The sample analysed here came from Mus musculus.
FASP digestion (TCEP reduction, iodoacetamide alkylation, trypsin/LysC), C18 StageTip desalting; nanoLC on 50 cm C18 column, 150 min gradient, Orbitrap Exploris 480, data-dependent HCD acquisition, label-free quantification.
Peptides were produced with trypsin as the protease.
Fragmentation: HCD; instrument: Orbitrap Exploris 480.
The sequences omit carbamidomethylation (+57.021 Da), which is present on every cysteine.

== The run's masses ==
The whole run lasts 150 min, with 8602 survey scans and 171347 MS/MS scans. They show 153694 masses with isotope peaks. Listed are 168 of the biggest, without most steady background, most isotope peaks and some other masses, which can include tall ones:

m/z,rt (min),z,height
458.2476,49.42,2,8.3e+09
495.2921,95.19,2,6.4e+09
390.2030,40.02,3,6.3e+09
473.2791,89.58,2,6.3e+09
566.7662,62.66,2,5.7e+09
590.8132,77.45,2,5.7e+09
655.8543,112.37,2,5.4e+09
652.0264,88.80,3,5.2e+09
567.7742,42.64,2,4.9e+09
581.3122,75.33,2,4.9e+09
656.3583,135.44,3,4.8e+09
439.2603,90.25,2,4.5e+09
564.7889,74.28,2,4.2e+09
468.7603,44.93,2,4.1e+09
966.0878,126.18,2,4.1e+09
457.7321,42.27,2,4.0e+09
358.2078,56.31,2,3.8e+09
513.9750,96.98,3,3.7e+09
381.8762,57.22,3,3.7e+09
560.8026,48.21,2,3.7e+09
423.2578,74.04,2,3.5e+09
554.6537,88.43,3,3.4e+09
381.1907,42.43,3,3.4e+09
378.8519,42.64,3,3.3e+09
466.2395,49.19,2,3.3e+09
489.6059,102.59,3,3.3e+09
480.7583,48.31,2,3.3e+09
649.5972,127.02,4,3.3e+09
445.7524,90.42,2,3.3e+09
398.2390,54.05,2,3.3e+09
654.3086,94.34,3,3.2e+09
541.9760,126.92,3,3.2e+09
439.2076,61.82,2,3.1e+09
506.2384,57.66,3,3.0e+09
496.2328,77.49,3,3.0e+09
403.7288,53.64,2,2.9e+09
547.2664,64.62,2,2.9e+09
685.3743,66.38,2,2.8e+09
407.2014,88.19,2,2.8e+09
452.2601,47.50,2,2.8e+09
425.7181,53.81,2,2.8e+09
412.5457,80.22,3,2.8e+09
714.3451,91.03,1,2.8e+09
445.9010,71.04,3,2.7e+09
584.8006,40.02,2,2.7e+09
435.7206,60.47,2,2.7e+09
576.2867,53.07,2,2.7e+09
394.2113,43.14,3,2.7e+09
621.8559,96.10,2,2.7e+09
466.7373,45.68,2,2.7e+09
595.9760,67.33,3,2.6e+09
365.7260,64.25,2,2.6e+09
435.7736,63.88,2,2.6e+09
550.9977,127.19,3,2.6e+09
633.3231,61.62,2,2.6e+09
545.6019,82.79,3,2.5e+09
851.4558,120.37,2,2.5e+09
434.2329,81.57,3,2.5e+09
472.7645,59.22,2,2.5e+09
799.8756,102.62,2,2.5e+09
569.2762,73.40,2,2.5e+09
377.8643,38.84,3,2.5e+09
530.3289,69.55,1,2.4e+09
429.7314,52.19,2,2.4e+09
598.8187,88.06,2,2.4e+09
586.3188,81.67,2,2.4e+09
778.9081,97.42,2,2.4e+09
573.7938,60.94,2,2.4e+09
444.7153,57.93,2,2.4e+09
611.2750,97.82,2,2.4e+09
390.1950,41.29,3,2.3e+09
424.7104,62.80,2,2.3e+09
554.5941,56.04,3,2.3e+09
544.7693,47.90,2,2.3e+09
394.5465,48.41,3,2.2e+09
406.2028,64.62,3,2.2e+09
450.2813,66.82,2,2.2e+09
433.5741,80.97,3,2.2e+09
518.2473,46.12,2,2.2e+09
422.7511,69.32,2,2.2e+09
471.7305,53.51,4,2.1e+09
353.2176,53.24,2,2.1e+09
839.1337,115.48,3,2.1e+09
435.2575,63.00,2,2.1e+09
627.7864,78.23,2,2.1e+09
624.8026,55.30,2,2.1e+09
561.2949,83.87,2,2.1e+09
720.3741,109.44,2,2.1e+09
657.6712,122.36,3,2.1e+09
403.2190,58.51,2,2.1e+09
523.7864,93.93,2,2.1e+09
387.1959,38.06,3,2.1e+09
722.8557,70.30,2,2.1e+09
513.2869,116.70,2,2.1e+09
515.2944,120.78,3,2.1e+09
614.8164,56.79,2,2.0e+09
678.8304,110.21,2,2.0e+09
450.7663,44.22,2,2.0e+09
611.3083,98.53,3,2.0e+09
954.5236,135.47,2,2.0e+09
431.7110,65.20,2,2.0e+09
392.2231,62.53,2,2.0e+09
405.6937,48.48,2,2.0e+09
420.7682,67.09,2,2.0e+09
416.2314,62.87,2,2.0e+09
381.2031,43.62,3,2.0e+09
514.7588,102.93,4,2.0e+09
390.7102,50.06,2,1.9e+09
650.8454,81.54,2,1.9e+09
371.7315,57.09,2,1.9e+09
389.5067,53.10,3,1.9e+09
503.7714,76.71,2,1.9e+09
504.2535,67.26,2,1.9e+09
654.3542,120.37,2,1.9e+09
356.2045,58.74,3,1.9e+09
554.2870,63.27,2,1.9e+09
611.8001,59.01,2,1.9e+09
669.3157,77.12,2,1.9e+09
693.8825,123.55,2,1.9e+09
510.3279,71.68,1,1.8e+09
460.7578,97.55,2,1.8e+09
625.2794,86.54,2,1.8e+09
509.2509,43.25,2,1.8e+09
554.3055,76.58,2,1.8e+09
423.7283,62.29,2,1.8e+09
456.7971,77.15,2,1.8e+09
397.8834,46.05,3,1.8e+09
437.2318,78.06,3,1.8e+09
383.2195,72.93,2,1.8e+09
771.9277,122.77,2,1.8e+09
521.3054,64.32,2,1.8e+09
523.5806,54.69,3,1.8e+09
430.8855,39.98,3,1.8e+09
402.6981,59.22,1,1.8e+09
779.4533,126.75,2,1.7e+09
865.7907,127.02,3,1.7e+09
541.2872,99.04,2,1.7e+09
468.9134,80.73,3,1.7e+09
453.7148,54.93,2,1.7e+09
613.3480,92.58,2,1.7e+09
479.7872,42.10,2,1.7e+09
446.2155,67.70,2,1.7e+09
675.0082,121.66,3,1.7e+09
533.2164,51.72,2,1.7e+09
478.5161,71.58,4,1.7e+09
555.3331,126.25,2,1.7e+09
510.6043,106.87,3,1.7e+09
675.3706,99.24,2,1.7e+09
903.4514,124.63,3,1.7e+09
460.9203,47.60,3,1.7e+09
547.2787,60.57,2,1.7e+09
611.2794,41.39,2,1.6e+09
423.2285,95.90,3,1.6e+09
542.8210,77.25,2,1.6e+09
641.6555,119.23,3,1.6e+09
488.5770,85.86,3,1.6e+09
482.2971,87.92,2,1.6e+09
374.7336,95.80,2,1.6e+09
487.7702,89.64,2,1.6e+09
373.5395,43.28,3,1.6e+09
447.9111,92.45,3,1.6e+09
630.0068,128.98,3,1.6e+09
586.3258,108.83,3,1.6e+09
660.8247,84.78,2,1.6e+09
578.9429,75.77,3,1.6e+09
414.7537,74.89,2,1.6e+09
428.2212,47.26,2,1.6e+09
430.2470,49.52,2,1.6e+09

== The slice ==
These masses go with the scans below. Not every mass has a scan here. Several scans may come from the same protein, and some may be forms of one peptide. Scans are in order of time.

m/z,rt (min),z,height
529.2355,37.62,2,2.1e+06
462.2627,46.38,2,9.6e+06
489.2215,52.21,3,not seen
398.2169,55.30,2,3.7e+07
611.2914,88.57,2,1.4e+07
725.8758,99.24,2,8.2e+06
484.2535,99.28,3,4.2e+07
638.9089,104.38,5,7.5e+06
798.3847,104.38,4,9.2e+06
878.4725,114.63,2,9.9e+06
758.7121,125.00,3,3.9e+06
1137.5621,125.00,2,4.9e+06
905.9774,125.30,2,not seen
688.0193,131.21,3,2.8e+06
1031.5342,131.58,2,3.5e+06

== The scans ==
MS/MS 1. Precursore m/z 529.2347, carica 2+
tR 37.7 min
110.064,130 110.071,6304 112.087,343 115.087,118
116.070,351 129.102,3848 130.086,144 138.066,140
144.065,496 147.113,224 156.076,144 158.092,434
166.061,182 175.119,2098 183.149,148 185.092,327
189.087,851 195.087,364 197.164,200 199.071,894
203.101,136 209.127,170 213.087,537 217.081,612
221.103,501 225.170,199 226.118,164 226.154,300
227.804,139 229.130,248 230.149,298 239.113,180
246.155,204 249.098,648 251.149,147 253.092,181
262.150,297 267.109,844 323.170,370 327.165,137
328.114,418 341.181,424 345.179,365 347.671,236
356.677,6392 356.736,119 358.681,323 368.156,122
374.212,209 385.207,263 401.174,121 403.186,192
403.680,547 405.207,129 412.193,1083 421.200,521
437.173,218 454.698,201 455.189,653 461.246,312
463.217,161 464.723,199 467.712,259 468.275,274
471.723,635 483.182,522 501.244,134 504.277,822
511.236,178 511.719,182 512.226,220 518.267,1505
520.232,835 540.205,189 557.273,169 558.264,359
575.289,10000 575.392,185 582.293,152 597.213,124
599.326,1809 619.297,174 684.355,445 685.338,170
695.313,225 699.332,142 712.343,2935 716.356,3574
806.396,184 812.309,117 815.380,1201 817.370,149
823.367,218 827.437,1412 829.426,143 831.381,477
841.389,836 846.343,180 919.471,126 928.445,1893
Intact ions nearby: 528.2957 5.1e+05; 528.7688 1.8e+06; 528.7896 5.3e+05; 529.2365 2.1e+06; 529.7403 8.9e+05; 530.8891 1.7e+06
Peak annotations:
175.119  y1 +R
246.155  y2 +A
374.212  y3 +Q
461.246  y4 +S
518.267  y5 +G
575.289  y6 +G
712.343  y7 +H
356.677  y7++
841.389  y8 +E
421.200  y8++
471.723  y9++ +T
217.081  b2 +DT
483.182  b4 +EH
540.205  b5 +G
812.309  b8 +GSQ
158.092  y1-NH3
229.130  y2-NH3
501.244  y5-NH3
557.273  y6-H2O
558.264  y6-NH3
347.671  y7-H2O++
412.193  y8-H2O++
199.071  b2-H2O
328.114  b3-H2O
189.087  a2
455.189  a4
520.232  p-H2O++
195.087  internal HG
239.113  internal EH-CO
249.098  internal EH-H2O
267.109  internal EH
368.156  internal TEH
110.071  immonium H
112.087  immonium R-NH3
Possible identities: {"DTEHGGSQAR": "99%"}

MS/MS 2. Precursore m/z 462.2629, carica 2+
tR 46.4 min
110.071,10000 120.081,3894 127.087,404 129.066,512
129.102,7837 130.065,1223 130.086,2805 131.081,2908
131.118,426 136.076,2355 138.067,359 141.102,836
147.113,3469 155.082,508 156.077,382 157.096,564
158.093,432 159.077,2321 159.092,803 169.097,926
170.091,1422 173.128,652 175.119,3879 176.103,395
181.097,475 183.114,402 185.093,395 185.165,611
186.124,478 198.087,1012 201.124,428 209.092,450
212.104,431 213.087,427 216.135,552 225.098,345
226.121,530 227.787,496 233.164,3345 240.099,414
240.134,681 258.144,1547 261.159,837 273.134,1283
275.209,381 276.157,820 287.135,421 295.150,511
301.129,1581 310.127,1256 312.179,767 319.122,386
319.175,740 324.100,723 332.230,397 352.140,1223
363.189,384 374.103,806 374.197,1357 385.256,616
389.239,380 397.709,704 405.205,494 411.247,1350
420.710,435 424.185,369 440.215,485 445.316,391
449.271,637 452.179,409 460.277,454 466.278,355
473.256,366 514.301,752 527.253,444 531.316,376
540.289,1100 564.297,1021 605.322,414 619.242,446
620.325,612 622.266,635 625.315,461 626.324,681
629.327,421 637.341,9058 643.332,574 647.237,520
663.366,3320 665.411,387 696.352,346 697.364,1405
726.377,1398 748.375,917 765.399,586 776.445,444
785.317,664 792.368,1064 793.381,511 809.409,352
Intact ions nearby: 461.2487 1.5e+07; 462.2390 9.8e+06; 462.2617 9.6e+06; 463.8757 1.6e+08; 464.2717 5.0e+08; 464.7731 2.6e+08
Peak annotations:
147.113  y1 +K
275.209  y2 +K
449.271  y4 +SS
564.297  y5 +D
663.366  y6 +V
776.445  y7 +I
261.159  b2 +FI
129.102  y1-H2O
130.086  y1-NH3
216.135  y4-H2O++
233.164  a2
332.230  a3
120.081  immonium F
Possible identities: {"FIVDSSKK": "99%"}

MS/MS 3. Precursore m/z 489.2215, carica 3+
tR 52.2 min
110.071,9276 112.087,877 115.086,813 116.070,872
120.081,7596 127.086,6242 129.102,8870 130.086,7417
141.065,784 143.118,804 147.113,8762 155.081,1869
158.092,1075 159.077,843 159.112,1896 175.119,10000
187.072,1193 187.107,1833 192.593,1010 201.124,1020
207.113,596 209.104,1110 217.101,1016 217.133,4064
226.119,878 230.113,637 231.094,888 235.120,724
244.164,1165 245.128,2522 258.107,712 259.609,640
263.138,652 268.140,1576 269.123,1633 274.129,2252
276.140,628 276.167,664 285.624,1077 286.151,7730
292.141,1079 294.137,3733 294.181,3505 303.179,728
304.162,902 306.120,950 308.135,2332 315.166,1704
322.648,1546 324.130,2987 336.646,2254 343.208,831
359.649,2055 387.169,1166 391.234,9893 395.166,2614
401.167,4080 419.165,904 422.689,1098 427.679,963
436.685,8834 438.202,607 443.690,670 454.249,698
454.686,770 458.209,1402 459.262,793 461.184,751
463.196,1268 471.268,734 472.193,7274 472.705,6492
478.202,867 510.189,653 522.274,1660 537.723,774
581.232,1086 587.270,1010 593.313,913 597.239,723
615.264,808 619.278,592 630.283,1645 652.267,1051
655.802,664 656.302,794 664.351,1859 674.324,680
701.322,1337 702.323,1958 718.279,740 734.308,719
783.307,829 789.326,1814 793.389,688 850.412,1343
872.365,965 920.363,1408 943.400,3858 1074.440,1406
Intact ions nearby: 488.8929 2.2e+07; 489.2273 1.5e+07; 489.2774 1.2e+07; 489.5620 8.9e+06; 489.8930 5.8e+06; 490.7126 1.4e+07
Peak annotations: -
Possible identities: unassigned
Seems to contain ions of: GPHADHGEAAMPFK, 3+, precursor 488.89. Ions: y1 147.113, b2 155.081, b3 292.141, y2 294.181, y3 391.234, b5 478.202, y4 522.274, y5 593.313, b6 615.264, y6 664.351, y7 793.389, y8 850.412, b9 872.365, b10 943.400, b11 1074.440

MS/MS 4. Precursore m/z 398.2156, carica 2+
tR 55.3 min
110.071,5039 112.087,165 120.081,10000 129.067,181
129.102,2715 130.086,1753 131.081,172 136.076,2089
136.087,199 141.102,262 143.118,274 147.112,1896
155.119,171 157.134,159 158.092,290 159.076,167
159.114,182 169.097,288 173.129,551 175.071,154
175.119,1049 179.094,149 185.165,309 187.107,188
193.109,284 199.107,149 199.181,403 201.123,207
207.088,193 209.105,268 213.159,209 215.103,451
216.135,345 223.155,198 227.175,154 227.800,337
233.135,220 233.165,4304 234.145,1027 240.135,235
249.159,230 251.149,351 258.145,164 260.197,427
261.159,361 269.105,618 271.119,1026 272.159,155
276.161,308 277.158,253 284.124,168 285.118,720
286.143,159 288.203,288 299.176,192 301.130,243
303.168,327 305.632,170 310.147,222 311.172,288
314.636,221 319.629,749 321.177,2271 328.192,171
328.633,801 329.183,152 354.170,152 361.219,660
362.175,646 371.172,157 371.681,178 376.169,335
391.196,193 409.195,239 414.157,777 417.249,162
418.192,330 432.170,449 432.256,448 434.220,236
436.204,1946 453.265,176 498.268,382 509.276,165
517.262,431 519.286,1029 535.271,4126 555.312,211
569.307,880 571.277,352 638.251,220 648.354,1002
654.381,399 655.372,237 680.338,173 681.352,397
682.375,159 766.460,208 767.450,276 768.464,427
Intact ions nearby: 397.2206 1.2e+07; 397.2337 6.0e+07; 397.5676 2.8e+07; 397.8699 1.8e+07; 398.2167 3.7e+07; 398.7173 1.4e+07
Relative to scan 2, this peptide measures about 128.09 Da lighter. Recurring here: scan 2's b2 and y1. Shifted by that mass: scan 2's y4 to 321.177 (y3 here), y5 to 436.204 (y4 here), y6 to 535.271 (y5 here), y7 to 648.354 (y6 here).
Peak annotations:
147.112  y1 +K
234.145  y2 +S
321.177  y3 +S
436.204  y4 +D
535.271  y5 +V
648.354  y6 +I
261.159  b2 +FI
129.102  y1-H2O
130.086  y1-NH3
216.135  y2-H2O
303.168  y3-H2O
418.192  y4-H2O
517.262  y5-H2O
233.165  a2
175.071  internal SS
185.165  internal IV-CO
187.107  internal VD-CO
213.159  internal IV
215.103  internal VD
120.081  immonium F
Possible identities: {"FIVDSSK": "99%"}

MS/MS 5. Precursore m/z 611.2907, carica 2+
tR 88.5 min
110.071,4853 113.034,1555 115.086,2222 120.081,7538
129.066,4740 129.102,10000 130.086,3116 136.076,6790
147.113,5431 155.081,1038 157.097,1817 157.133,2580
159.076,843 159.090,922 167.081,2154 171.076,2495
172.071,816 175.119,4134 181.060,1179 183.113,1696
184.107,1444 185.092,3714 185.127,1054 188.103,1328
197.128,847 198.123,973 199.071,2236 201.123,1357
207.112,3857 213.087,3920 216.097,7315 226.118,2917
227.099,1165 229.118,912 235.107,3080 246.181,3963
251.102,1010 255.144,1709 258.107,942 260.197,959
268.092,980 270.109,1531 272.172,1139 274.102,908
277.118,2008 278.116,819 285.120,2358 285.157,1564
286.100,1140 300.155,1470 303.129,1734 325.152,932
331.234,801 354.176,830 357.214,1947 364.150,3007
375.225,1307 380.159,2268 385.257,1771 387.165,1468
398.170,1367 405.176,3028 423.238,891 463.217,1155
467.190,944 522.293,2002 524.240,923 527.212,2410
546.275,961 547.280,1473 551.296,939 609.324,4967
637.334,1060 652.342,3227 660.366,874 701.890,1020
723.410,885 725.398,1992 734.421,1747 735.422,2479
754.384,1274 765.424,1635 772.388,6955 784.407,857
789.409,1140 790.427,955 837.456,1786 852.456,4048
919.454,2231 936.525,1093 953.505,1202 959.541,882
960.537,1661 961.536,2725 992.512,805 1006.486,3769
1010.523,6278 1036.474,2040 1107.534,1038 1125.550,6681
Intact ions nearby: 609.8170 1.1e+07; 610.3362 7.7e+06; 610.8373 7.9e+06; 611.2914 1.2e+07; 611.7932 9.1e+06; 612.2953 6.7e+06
Peak annotations:
147.113  y1 +K
246.181  y2 +V
375.225  y3 +E
522.293  y4 +F
609.324  y5 +S
772.388  y6 +Y
919.454  y7 +F
1006.486  y8 +S
216.097  b2 +TN
303.129  b3 +S
129.102  y1-H2O
130.086  y1-NH3
357.214  y3-H2O
199.071  b2-NH3
285.120  b3-H2O
286.100  b3-NH3
188.103  a2
364.150  internal SFE
380.159  internal SFY-H2O
398.170  internal SFY
463.217  internal SFEV
527.212  internal YSFE
120.081  immonium F
136.076  immonium Y
Possible identities: {"TNSFYSFEVK": "99%"}

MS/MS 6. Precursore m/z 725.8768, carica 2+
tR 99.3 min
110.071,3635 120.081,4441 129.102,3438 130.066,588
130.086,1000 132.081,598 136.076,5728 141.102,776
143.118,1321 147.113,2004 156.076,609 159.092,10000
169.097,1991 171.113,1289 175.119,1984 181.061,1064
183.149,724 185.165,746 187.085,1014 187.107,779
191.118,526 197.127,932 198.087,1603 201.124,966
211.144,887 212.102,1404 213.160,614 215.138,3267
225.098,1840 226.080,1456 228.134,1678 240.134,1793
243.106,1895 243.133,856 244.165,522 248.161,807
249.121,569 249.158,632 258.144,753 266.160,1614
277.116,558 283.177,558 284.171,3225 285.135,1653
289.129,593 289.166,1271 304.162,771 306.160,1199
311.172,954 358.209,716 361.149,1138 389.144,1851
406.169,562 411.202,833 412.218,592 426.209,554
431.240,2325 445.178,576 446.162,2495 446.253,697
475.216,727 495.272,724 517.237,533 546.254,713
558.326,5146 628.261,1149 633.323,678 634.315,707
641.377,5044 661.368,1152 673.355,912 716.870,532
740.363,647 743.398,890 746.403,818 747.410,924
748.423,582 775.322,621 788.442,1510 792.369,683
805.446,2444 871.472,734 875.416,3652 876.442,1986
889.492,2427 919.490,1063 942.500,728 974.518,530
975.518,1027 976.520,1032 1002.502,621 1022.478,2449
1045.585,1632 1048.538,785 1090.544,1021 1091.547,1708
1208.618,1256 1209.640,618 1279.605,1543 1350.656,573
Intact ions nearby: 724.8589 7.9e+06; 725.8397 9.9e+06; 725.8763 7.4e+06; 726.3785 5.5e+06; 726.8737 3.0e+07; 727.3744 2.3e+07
Peak annotations:
147.113  y1 +K
284.171  y2 +H
431.240  y3 +F
641.377  y5 +PI
788.442  y6 +F
889.492  y7 +T
1045.585  y9 +GV
243.106  b2 +QN
406.169  b3 +Y
129.102  y1-H2O
130.086  y1-NH3
266.160  y2-H2O
871.472  y7-H2O
225.098  b2-H2O
226.080  b2-NH3
389.144  b3-NH3
445.178  b4-H2O
446.162  b4-NH3
792.369  b7-H2O
1002.502  b9-H2O
716.870  p-H2O++
240.134  internal GVT-H2O
258.144  internal GVT
358.209  internal FPI
495.272  internal PIFH
110.071  immonium H
120.081  immonium F
136.076  immonium Y
Possible identities: {"QNYGVTFPIFHK": "99%"}
Probable co-eluting peptide: VAGMDVELTVEER, 2+, precursor 724.35. Ions: b2 171.113, y1 175.119, b3 228.134, y2 304.162, y5 633.323, y6 746.403, y8 974.518

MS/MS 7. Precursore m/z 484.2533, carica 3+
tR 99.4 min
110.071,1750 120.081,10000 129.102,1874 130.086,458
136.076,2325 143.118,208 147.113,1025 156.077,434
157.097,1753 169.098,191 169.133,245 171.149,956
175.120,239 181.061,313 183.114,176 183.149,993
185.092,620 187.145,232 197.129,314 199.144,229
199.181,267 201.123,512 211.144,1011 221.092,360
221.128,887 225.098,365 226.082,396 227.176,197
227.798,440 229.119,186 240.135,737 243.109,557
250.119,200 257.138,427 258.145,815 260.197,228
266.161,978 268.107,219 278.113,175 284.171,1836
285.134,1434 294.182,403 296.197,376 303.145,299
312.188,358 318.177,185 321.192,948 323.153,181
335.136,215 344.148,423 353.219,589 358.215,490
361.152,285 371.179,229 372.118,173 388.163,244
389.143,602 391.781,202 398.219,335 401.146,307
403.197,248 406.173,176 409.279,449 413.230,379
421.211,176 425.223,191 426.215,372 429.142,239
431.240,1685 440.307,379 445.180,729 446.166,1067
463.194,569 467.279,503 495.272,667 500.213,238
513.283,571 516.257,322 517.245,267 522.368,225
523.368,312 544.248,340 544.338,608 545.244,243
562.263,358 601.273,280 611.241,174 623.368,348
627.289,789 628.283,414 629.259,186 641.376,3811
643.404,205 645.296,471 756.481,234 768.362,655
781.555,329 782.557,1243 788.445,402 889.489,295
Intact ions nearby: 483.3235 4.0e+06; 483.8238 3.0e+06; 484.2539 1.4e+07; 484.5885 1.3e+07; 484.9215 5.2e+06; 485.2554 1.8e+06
Same neutral mass as scan 6, in a different charge state and at about the same time. Shared peaks include scan 6's b2, b3, y1, y2, y3, y5, y6 and y7.
Peak annotations:
147.113  y1 +K
284.171  y2 +H
431.240  y3 +F
641.376  y5 +PI
321.192  y5++
788.445  y6 +F
889.489  y7 +T
243.109  b2 +QN
406.173  b3 +Y
463.194  b4 +G
562.263  b5 +V
129.102  y1-H2O
130.086  y1-NH3
266.161  y2-H2O
413.230  y3-H2O
225.098  b2-H2O
226.082  b2-NH3
388.163  b3-H2O
389.143  b3-NH3
445.180  b4-H2O
446.166  b4-NH3
544.248  b5-H2O
645.296  b6-H2O
157.097  internal GV
183.114  internal VT-H2O
183.149  internal PI-CO
201.123  internal VT
211.144  internal PI
221.092  internal YG
240.135  internal GVT-H2O
250.119  internal NY-CO
257.138  internal FH-CO
258.145  internal GVT
278.113  internal NY
285.134  internal FH
335.136  internal NYG
358.215  internal FPI
398.219  internal IFH
421.211  internal YGVT
495.272  internal PIFH
110.071  immonium H
120.081  immonium F
136.076  immonium Y
Possible identities: {"QNYGVTFPIFHK": "99%"}

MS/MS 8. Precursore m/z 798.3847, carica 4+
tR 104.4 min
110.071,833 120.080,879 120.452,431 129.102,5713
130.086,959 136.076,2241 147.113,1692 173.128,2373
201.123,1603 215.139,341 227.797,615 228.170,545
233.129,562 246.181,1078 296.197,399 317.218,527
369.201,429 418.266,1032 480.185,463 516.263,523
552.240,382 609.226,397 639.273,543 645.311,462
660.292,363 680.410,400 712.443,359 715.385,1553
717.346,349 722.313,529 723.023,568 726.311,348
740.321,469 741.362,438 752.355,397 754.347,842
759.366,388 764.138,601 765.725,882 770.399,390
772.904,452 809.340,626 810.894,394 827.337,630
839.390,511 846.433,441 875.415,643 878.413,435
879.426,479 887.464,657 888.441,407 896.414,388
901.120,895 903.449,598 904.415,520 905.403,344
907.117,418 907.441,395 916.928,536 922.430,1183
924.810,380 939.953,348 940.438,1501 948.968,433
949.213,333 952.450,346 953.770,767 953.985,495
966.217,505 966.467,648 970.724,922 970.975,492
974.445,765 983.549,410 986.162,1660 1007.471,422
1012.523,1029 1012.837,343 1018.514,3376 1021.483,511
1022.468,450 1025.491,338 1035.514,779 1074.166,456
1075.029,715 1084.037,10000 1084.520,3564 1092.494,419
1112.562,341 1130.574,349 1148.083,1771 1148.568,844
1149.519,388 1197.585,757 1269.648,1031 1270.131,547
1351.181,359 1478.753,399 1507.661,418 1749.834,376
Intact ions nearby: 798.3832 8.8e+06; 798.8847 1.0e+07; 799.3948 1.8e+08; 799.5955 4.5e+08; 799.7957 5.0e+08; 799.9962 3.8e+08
Peak annotations:
369.201  y3 +HGR
516.263  y4 +F
645.311  y5 +E
905.403  y7 +ME
974.445  y17++
1021.483  y27+++
680.410  b6
1130.574  b10
1507.661  y13-H2O
754.347  y13-H2O++
1022.468  y18-NH3++
1112.562  b10-H2O
110.071  immonium H
120.080  immonium F
136.076  immonium Y
Possible identities: {"KPNIINFDTSLPTSHTYLGADMEEFHGR": "90%"}

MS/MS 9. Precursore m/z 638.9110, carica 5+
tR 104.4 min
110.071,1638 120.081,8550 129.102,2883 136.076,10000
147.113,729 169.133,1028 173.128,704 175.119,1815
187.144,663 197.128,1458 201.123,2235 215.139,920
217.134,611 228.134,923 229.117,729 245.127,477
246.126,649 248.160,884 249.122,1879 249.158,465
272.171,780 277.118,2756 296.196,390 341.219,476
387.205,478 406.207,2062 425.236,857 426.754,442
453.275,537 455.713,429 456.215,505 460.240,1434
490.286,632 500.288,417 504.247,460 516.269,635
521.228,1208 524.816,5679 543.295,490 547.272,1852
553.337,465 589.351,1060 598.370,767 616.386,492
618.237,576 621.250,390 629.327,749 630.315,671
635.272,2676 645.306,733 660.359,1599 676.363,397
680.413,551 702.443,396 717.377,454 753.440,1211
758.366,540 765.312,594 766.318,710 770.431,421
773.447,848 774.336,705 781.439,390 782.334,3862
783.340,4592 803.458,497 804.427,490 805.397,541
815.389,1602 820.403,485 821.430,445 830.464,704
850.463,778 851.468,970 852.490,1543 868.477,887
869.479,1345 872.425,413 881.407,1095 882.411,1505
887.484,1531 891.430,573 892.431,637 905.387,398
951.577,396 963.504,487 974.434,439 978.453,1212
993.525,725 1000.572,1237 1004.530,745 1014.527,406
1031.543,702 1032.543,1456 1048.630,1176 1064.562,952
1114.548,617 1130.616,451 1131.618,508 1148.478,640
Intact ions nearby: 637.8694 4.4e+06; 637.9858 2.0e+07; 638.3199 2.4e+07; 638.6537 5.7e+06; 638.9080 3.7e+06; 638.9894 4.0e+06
Same neutral mass as scan 8, in a different charge state and at about the same time. The peaks in common include that scan's b6, y4, y5, y7 and y17++.
Peak annotations:
175.119  y1 +R
516.269  y4 +FHG
645.306  y5 +E
905.387  y7 +ME
1148.478  y10 +GAD
974.434  y17++
453.275  b4
680.413  b6 +IN
892.431  b24+++
341.219  internal NII
110.071  immonium H
120.081  immonium F
136.076  immonium Y
Possible identities: {"KPNIINFDTSLPTSHTYLGADMEEFHGR": "65%"}
Probable co-eluting peptide: DLKPVLDSYVFNDGSSR, 3+, precursor 637.98. Ions: b2 229.117, y4 406.207, y5 521.228, b5 553.337, y6 635.272, b8 868.477, y8 881.407, b9 1031.543, b10 1130.616

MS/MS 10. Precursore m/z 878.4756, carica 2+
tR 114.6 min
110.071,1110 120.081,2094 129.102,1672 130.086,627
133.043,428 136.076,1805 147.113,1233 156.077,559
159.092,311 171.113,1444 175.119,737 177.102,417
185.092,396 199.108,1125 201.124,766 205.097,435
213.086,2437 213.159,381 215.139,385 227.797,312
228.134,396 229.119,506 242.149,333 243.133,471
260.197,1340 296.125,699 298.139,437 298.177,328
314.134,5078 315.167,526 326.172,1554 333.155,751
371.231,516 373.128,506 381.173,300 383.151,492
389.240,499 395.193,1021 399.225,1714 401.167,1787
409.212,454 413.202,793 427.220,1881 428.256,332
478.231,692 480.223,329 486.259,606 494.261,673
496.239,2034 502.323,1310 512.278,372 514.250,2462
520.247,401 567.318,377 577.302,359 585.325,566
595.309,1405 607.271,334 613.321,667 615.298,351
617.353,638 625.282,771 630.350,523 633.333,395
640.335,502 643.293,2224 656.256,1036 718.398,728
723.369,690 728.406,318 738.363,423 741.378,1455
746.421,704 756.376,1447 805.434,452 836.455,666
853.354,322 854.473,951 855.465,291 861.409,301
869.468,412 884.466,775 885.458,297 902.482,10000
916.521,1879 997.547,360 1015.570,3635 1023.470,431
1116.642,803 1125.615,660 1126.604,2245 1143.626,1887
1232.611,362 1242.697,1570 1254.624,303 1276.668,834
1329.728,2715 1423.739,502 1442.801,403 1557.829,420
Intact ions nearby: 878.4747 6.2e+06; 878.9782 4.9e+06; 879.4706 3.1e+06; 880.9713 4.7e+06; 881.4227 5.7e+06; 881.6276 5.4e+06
Peak annotations:
147.113  y1 +K
260.197  y2 +L
389.240  y3 +E
502.323  y4 +L
617.353  y5 +D
718.398  y6 +T
805.434  y7 +S
902.482  y8 +P
1015.570  y9 +L
1143.626  y10 +Q
1242.697  y11 +V
1329.728  y12 +S
1442.801  y13 +L
1557.829  y14 +D
199.108  b2 +TP
314.134  b3 +D
427.220  b4 +L
514.250  b5 +S
613.321  b6 +V
741.378  b7 +Q
1254.624  b12
129.102  y1-H2O
130.086  y1-NH3
371.231  y3-H2O
884.466  y8-H2O
885.458  y8-NH3
997.547  y9-H2O
1125.615  y10-H2O
1126.604  y10-NH3
296.125  b3-H2O
409.212  b4-H2O
496.239  b5-H2O
595.309  b6-H2O
723.369  b7-H2O
836.455  b8-H2O
171.113  a2
399.225  a4
486.259  a5
585.325  a6
869.468  p-H2O++
185.092  internal PS
201.124  internal LS
213.086  internal PD
215.139  internal LE-CO
228.134  internal VQ
229.119  internal DL
242.149  internal QL
243.133  internal LE
298.177  internal LPS
315.167  internal SVQ
326.172  internal PDL
401.167  internal PSTD
413.202  internal PDLS
640.335  internal PDLSVQ
643.293  internal PSTDLE
Possible identities: {"TPDLSVQLPSTDLELK": "75%"}

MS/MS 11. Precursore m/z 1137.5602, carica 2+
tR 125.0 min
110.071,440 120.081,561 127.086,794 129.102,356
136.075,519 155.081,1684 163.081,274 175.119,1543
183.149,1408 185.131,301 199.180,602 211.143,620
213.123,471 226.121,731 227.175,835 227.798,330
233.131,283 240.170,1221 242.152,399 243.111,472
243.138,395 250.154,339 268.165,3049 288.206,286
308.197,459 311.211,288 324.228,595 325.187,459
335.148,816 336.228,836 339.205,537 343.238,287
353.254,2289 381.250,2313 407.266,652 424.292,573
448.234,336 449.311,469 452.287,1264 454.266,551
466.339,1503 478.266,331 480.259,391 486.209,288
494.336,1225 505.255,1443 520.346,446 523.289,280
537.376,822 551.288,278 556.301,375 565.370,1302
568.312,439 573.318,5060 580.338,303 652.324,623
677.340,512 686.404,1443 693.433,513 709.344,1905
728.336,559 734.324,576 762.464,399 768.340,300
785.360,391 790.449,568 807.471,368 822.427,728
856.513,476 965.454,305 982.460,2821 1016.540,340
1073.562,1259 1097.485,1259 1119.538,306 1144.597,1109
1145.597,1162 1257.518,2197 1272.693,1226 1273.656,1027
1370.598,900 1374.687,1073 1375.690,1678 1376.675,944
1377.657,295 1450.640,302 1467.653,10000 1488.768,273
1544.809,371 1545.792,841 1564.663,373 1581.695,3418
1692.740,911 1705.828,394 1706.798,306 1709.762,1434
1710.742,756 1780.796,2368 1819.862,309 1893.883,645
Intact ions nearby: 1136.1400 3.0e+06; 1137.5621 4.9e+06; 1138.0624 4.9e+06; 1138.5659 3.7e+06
Peak annotations:
175.119  y1 +R
335.148  y2 +C
448.234  y3 +I
505.255  y4 +G
652.324  y5 +F
709.344  y6 +G
822.427  y7 +L
982.460  y8 +C
1097.485  y9 +D
1257.518  y10 +C
1370.598  y11 +I
1467.653  y12 +P
734.324  y12++
1581.695  y13 +N
1709.762  y14 +Q
1780.796  y15 +A
1893.883  y16 +L
155.081  b2 +GP
268.165  b3 +I
381.250  b4 +L
494.336  b5 +L
565.370  b6 +A
693.433  b7 +Q
807.471  b8 +N
1564.663  y13-NH3
1692.740  y14-NH3
250.154  b3-H2O
790.449  b8-NH3
127.086  a2
240.170  a3
353.254  a4
466.339  a5
537.376  a6
183.149  internal PI-CO
199.180  internal IL-CO
211.143  internal PI
227.175  internal IL
243.111  internal QN
324.228  internal PIL
325.187  internal NPI
120.081  immonium F
Possible identities: {"GPILLAQNPICDCLGFGICR": "99%"}

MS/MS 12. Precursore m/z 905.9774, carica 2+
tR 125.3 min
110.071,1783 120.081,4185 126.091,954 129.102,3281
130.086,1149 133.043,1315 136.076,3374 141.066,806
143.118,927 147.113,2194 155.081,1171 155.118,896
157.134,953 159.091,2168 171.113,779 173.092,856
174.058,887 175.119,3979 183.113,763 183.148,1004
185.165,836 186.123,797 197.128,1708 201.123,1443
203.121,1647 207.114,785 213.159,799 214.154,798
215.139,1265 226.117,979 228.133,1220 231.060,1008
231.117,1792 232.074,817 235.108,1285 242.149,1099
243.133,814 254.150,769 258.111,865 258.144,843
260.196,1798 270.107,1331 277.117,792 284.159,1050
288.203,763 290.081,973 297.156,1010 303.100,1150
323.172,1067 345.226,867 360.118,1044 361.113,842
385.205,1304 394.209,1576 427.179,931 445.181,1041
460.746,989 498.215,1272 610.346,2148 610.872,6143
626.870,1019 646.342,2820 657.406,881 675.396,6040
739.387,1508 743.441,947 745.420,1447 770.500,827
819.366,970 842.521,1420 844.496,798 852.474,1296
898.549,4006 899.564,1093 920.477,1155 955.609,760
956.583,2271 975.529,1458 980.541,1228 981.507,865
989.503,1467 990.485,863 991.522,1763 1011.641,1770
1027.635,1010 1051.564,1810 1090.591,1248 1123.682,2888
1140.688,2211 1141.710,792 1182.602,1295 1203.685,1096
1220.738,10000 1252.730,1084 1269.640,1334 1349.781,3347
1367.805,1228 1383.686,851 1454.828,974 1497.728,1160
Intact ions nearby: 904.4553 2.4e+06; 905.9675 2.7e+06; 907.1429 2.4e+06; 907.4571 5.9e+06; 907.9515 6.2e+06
Peak annotations:
175.119  y1 +R
345.226  y3 +AV
743.441  y7
842.521  y8 +V
1123.682  y11 +PAL
1220.738  y12 +P
610.872  y12++
1349.781  y13 +E
675.396  y13++
231.117  b2 +VM
203.121  a2
228.133  internal VGA
133.043  immonium C(cam)
Possible identities: {"VMACEPPALVELVGAVR": "99%"}

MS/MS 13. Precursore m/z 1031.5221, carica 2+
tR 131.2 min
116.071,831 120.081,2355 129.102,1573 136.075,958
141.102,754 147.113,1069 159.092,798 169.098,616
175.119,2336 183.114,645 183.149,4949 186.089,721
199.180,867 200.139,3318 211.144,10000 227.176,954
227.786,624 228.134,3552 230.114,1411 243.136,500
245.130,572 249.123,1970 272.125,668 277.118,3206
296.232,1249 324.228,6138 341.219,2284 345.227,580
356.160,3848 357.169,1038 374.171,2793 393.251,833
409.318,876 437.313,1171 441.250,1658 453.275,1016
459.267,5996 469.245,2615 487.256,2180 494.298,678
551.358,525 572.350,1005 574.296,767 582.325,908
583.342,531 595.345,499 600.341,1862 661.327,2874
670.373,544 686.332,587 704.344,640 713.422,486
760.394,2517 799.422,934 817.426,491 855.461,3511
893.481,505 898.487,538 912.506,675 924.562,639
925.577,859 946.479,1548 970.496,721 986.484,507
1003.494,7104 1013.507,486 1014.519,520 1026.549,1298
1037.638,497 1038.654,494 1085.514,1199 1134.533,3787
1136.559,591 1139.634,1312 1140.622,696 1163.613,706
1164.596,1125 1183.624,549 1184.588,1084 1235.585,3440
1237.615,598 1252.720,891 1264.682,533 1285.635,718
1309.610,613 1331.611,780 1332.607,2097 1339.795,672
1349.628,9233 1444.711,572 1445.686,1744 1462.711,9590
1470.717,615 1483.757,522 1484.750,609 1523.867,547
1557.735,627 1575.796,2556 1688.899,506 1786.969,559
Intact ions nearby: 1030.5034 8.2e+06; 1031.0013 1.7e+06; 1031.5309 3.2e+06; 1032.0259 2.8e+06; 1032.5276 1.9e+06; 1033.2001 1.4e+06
Peak annotations:
175.119  y1 +R
345.227  y3 +GL
459.267  y4 +N
574.296  y5 +D
661.327  y6 +S
760.394  y7 +V
946.479  y8 +W
1003.494  y9 +G
1134.533  y10 +M
1235.585  y11 +T
1349.628  y12 +N
1462.711  y13 +I
1575.796  y14 +I
1688.899  y15 +L
893.481  y16++ +P
277.118  b2 +EF
374.171  b3 +P
487.256  b4 +L
600.341  b5 +I
713.422  b6 +I
1331.611  y12-H2O
1332.607  y12-NH3
1444.711  y13-H2O
1445.686  y13-NH3
356.160  b3-H2O
469.245  b4-H2O
582.325  b5-H2O
1285.635  b11-NH3
249.123  a2
183.149  internal PL-CO
199.180  internal LI-CO
200.139  internal IN-CO
211.144  internal PL
227.176  internal LI
228.134  internal IN
245.130  internal FP
324.228  internal PLI
341.219  internal IIN
437.313  internal PLII
551.358  internal PLIIN
120.081  immonium F
159.092  immonium W
Possible identities: {"EFPLIINTMGWVSDNGLR": "99%"}

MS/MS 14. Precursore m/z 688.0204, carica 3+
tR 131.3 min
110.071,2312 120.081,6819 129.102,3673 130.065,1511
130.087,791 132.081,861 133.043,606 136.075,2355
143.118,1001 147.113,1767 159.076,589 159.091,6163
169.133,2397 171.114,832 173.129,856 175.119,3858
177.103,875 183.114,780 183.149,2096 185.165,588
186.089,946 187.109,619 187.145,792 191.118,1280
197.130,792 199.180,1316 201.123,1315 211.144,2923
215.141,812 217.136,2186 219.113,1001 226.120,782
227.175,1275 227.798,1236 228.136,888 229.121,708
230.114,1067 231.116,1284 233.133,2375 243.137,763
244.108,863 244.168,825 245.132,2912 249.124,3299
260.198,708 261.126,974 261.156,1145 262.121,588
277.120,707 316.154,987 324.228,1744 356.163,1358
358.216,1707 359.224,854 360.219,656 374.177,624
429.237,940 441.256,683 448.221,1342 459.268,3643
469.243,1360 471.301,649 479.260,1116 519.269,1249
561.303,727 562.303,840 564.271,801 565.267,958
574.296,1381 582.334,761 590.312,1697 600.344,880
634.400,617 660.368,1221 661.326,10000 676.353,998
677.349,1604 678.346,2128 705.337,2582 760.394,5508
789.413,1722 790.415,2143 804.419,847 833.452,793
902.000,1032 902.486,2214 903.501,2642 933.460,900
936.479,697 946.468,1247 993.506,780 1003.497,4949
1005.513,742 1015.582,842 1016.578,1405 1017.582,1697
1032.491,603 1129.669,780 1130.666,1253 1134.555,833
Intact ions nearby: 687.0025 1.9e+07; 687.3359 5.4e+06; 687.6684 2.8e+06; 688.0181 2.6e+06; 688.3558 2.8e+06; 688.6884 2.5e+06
The same neutral mass as scan 13, in a different charge state and at about the same time. Recurring here: that scan's b5, y1, y4, y5, y6, y7, y8 and y9.
Peak annotations:
175.119  y1 +R
459.268  y4 +NGL
574.296  y5 +D
661.326  y6 +S
760.394  y7 +V
946.468  y8 +W
1003.497  y9 +G
277.120  b2 +EF
374.177  b3 +P
600.344  b5 +LI
441.256  y4-H2O
356.163  b3-H2O
469.243  b4-H2O
582.334  b5-H2O
249.124  a2
324.228  internal PLI
120.081  immonium F
159.091  immonium W
Possible identities: {"EFPLIINTMGWVSDNGLR": "99%"}
Probable co-eluting peptide: LMLLLEVISGER, 2+, precursor 686.90. Ions: b2 245.132, b3 358.216, b4 471.301, y5 561.303, y6 660.368, y7 789.413, y9 1015.582

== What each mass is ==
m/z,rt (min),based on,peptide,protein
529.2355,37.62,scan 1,DTEHGGSQAR,Sec23a
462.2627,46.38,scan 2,FIVDSSKK,Gpx8
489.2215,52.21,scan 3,unlabelled,-
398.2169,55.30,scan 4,FIVDSSK,Gpx8
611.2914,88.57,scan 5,TNSFYSFEVK,Gpx8
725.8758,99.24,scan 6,QNYGVTFPIFHK,Gpx8
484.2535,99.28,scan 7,QNYGVTFPIFHK,Gpx8
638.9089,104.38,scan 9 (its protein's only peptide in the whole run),KPNIINFDTSLPTSHTYLGADMEEFHGR (uncertain),"Crbn, if the peptide is right (rests on one peptide)"
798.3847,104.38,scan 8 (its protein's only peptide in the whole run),KPNIINFDTSLPTSHTYLGADMEEFHGR,Crbn (rests on one peptide)
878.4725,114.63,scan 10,TPDLSVQLPSTDLELK (uncertain),-
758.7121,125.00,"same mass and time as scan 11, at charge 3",GPILLAQNPICDCLGFGICR,Nol9
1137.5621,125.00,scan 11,GPILLAQNPICDCLGFGICR,Nol9
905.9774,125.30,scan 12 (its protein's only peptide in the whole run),VMACEPPALVELVGAVR,Ssc5d (rests on one peptide)
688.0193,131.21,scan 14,EFPLIINTMGWVSDNGLR,Nol9
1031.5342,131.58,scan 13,EFPLIINTMGWVSDNGLR,Nol9

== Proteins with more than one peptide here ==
- Scans 2, 4, 5, 6 and 7: 4 peptides of Probable glutathione peroxidase 8 (Gpx8, Q9D7B7). These scans cover residues 44-53, 128-139 and 153-160 of its 209 residues.
- Scans 11, 13 and 14: 2 peptides of Polynucleotide 5'-hydroxyl-kinase NOL9 (Nol9, Q3TZX8). These scans cover residues 416-433 and 610-629 of its 714 residues.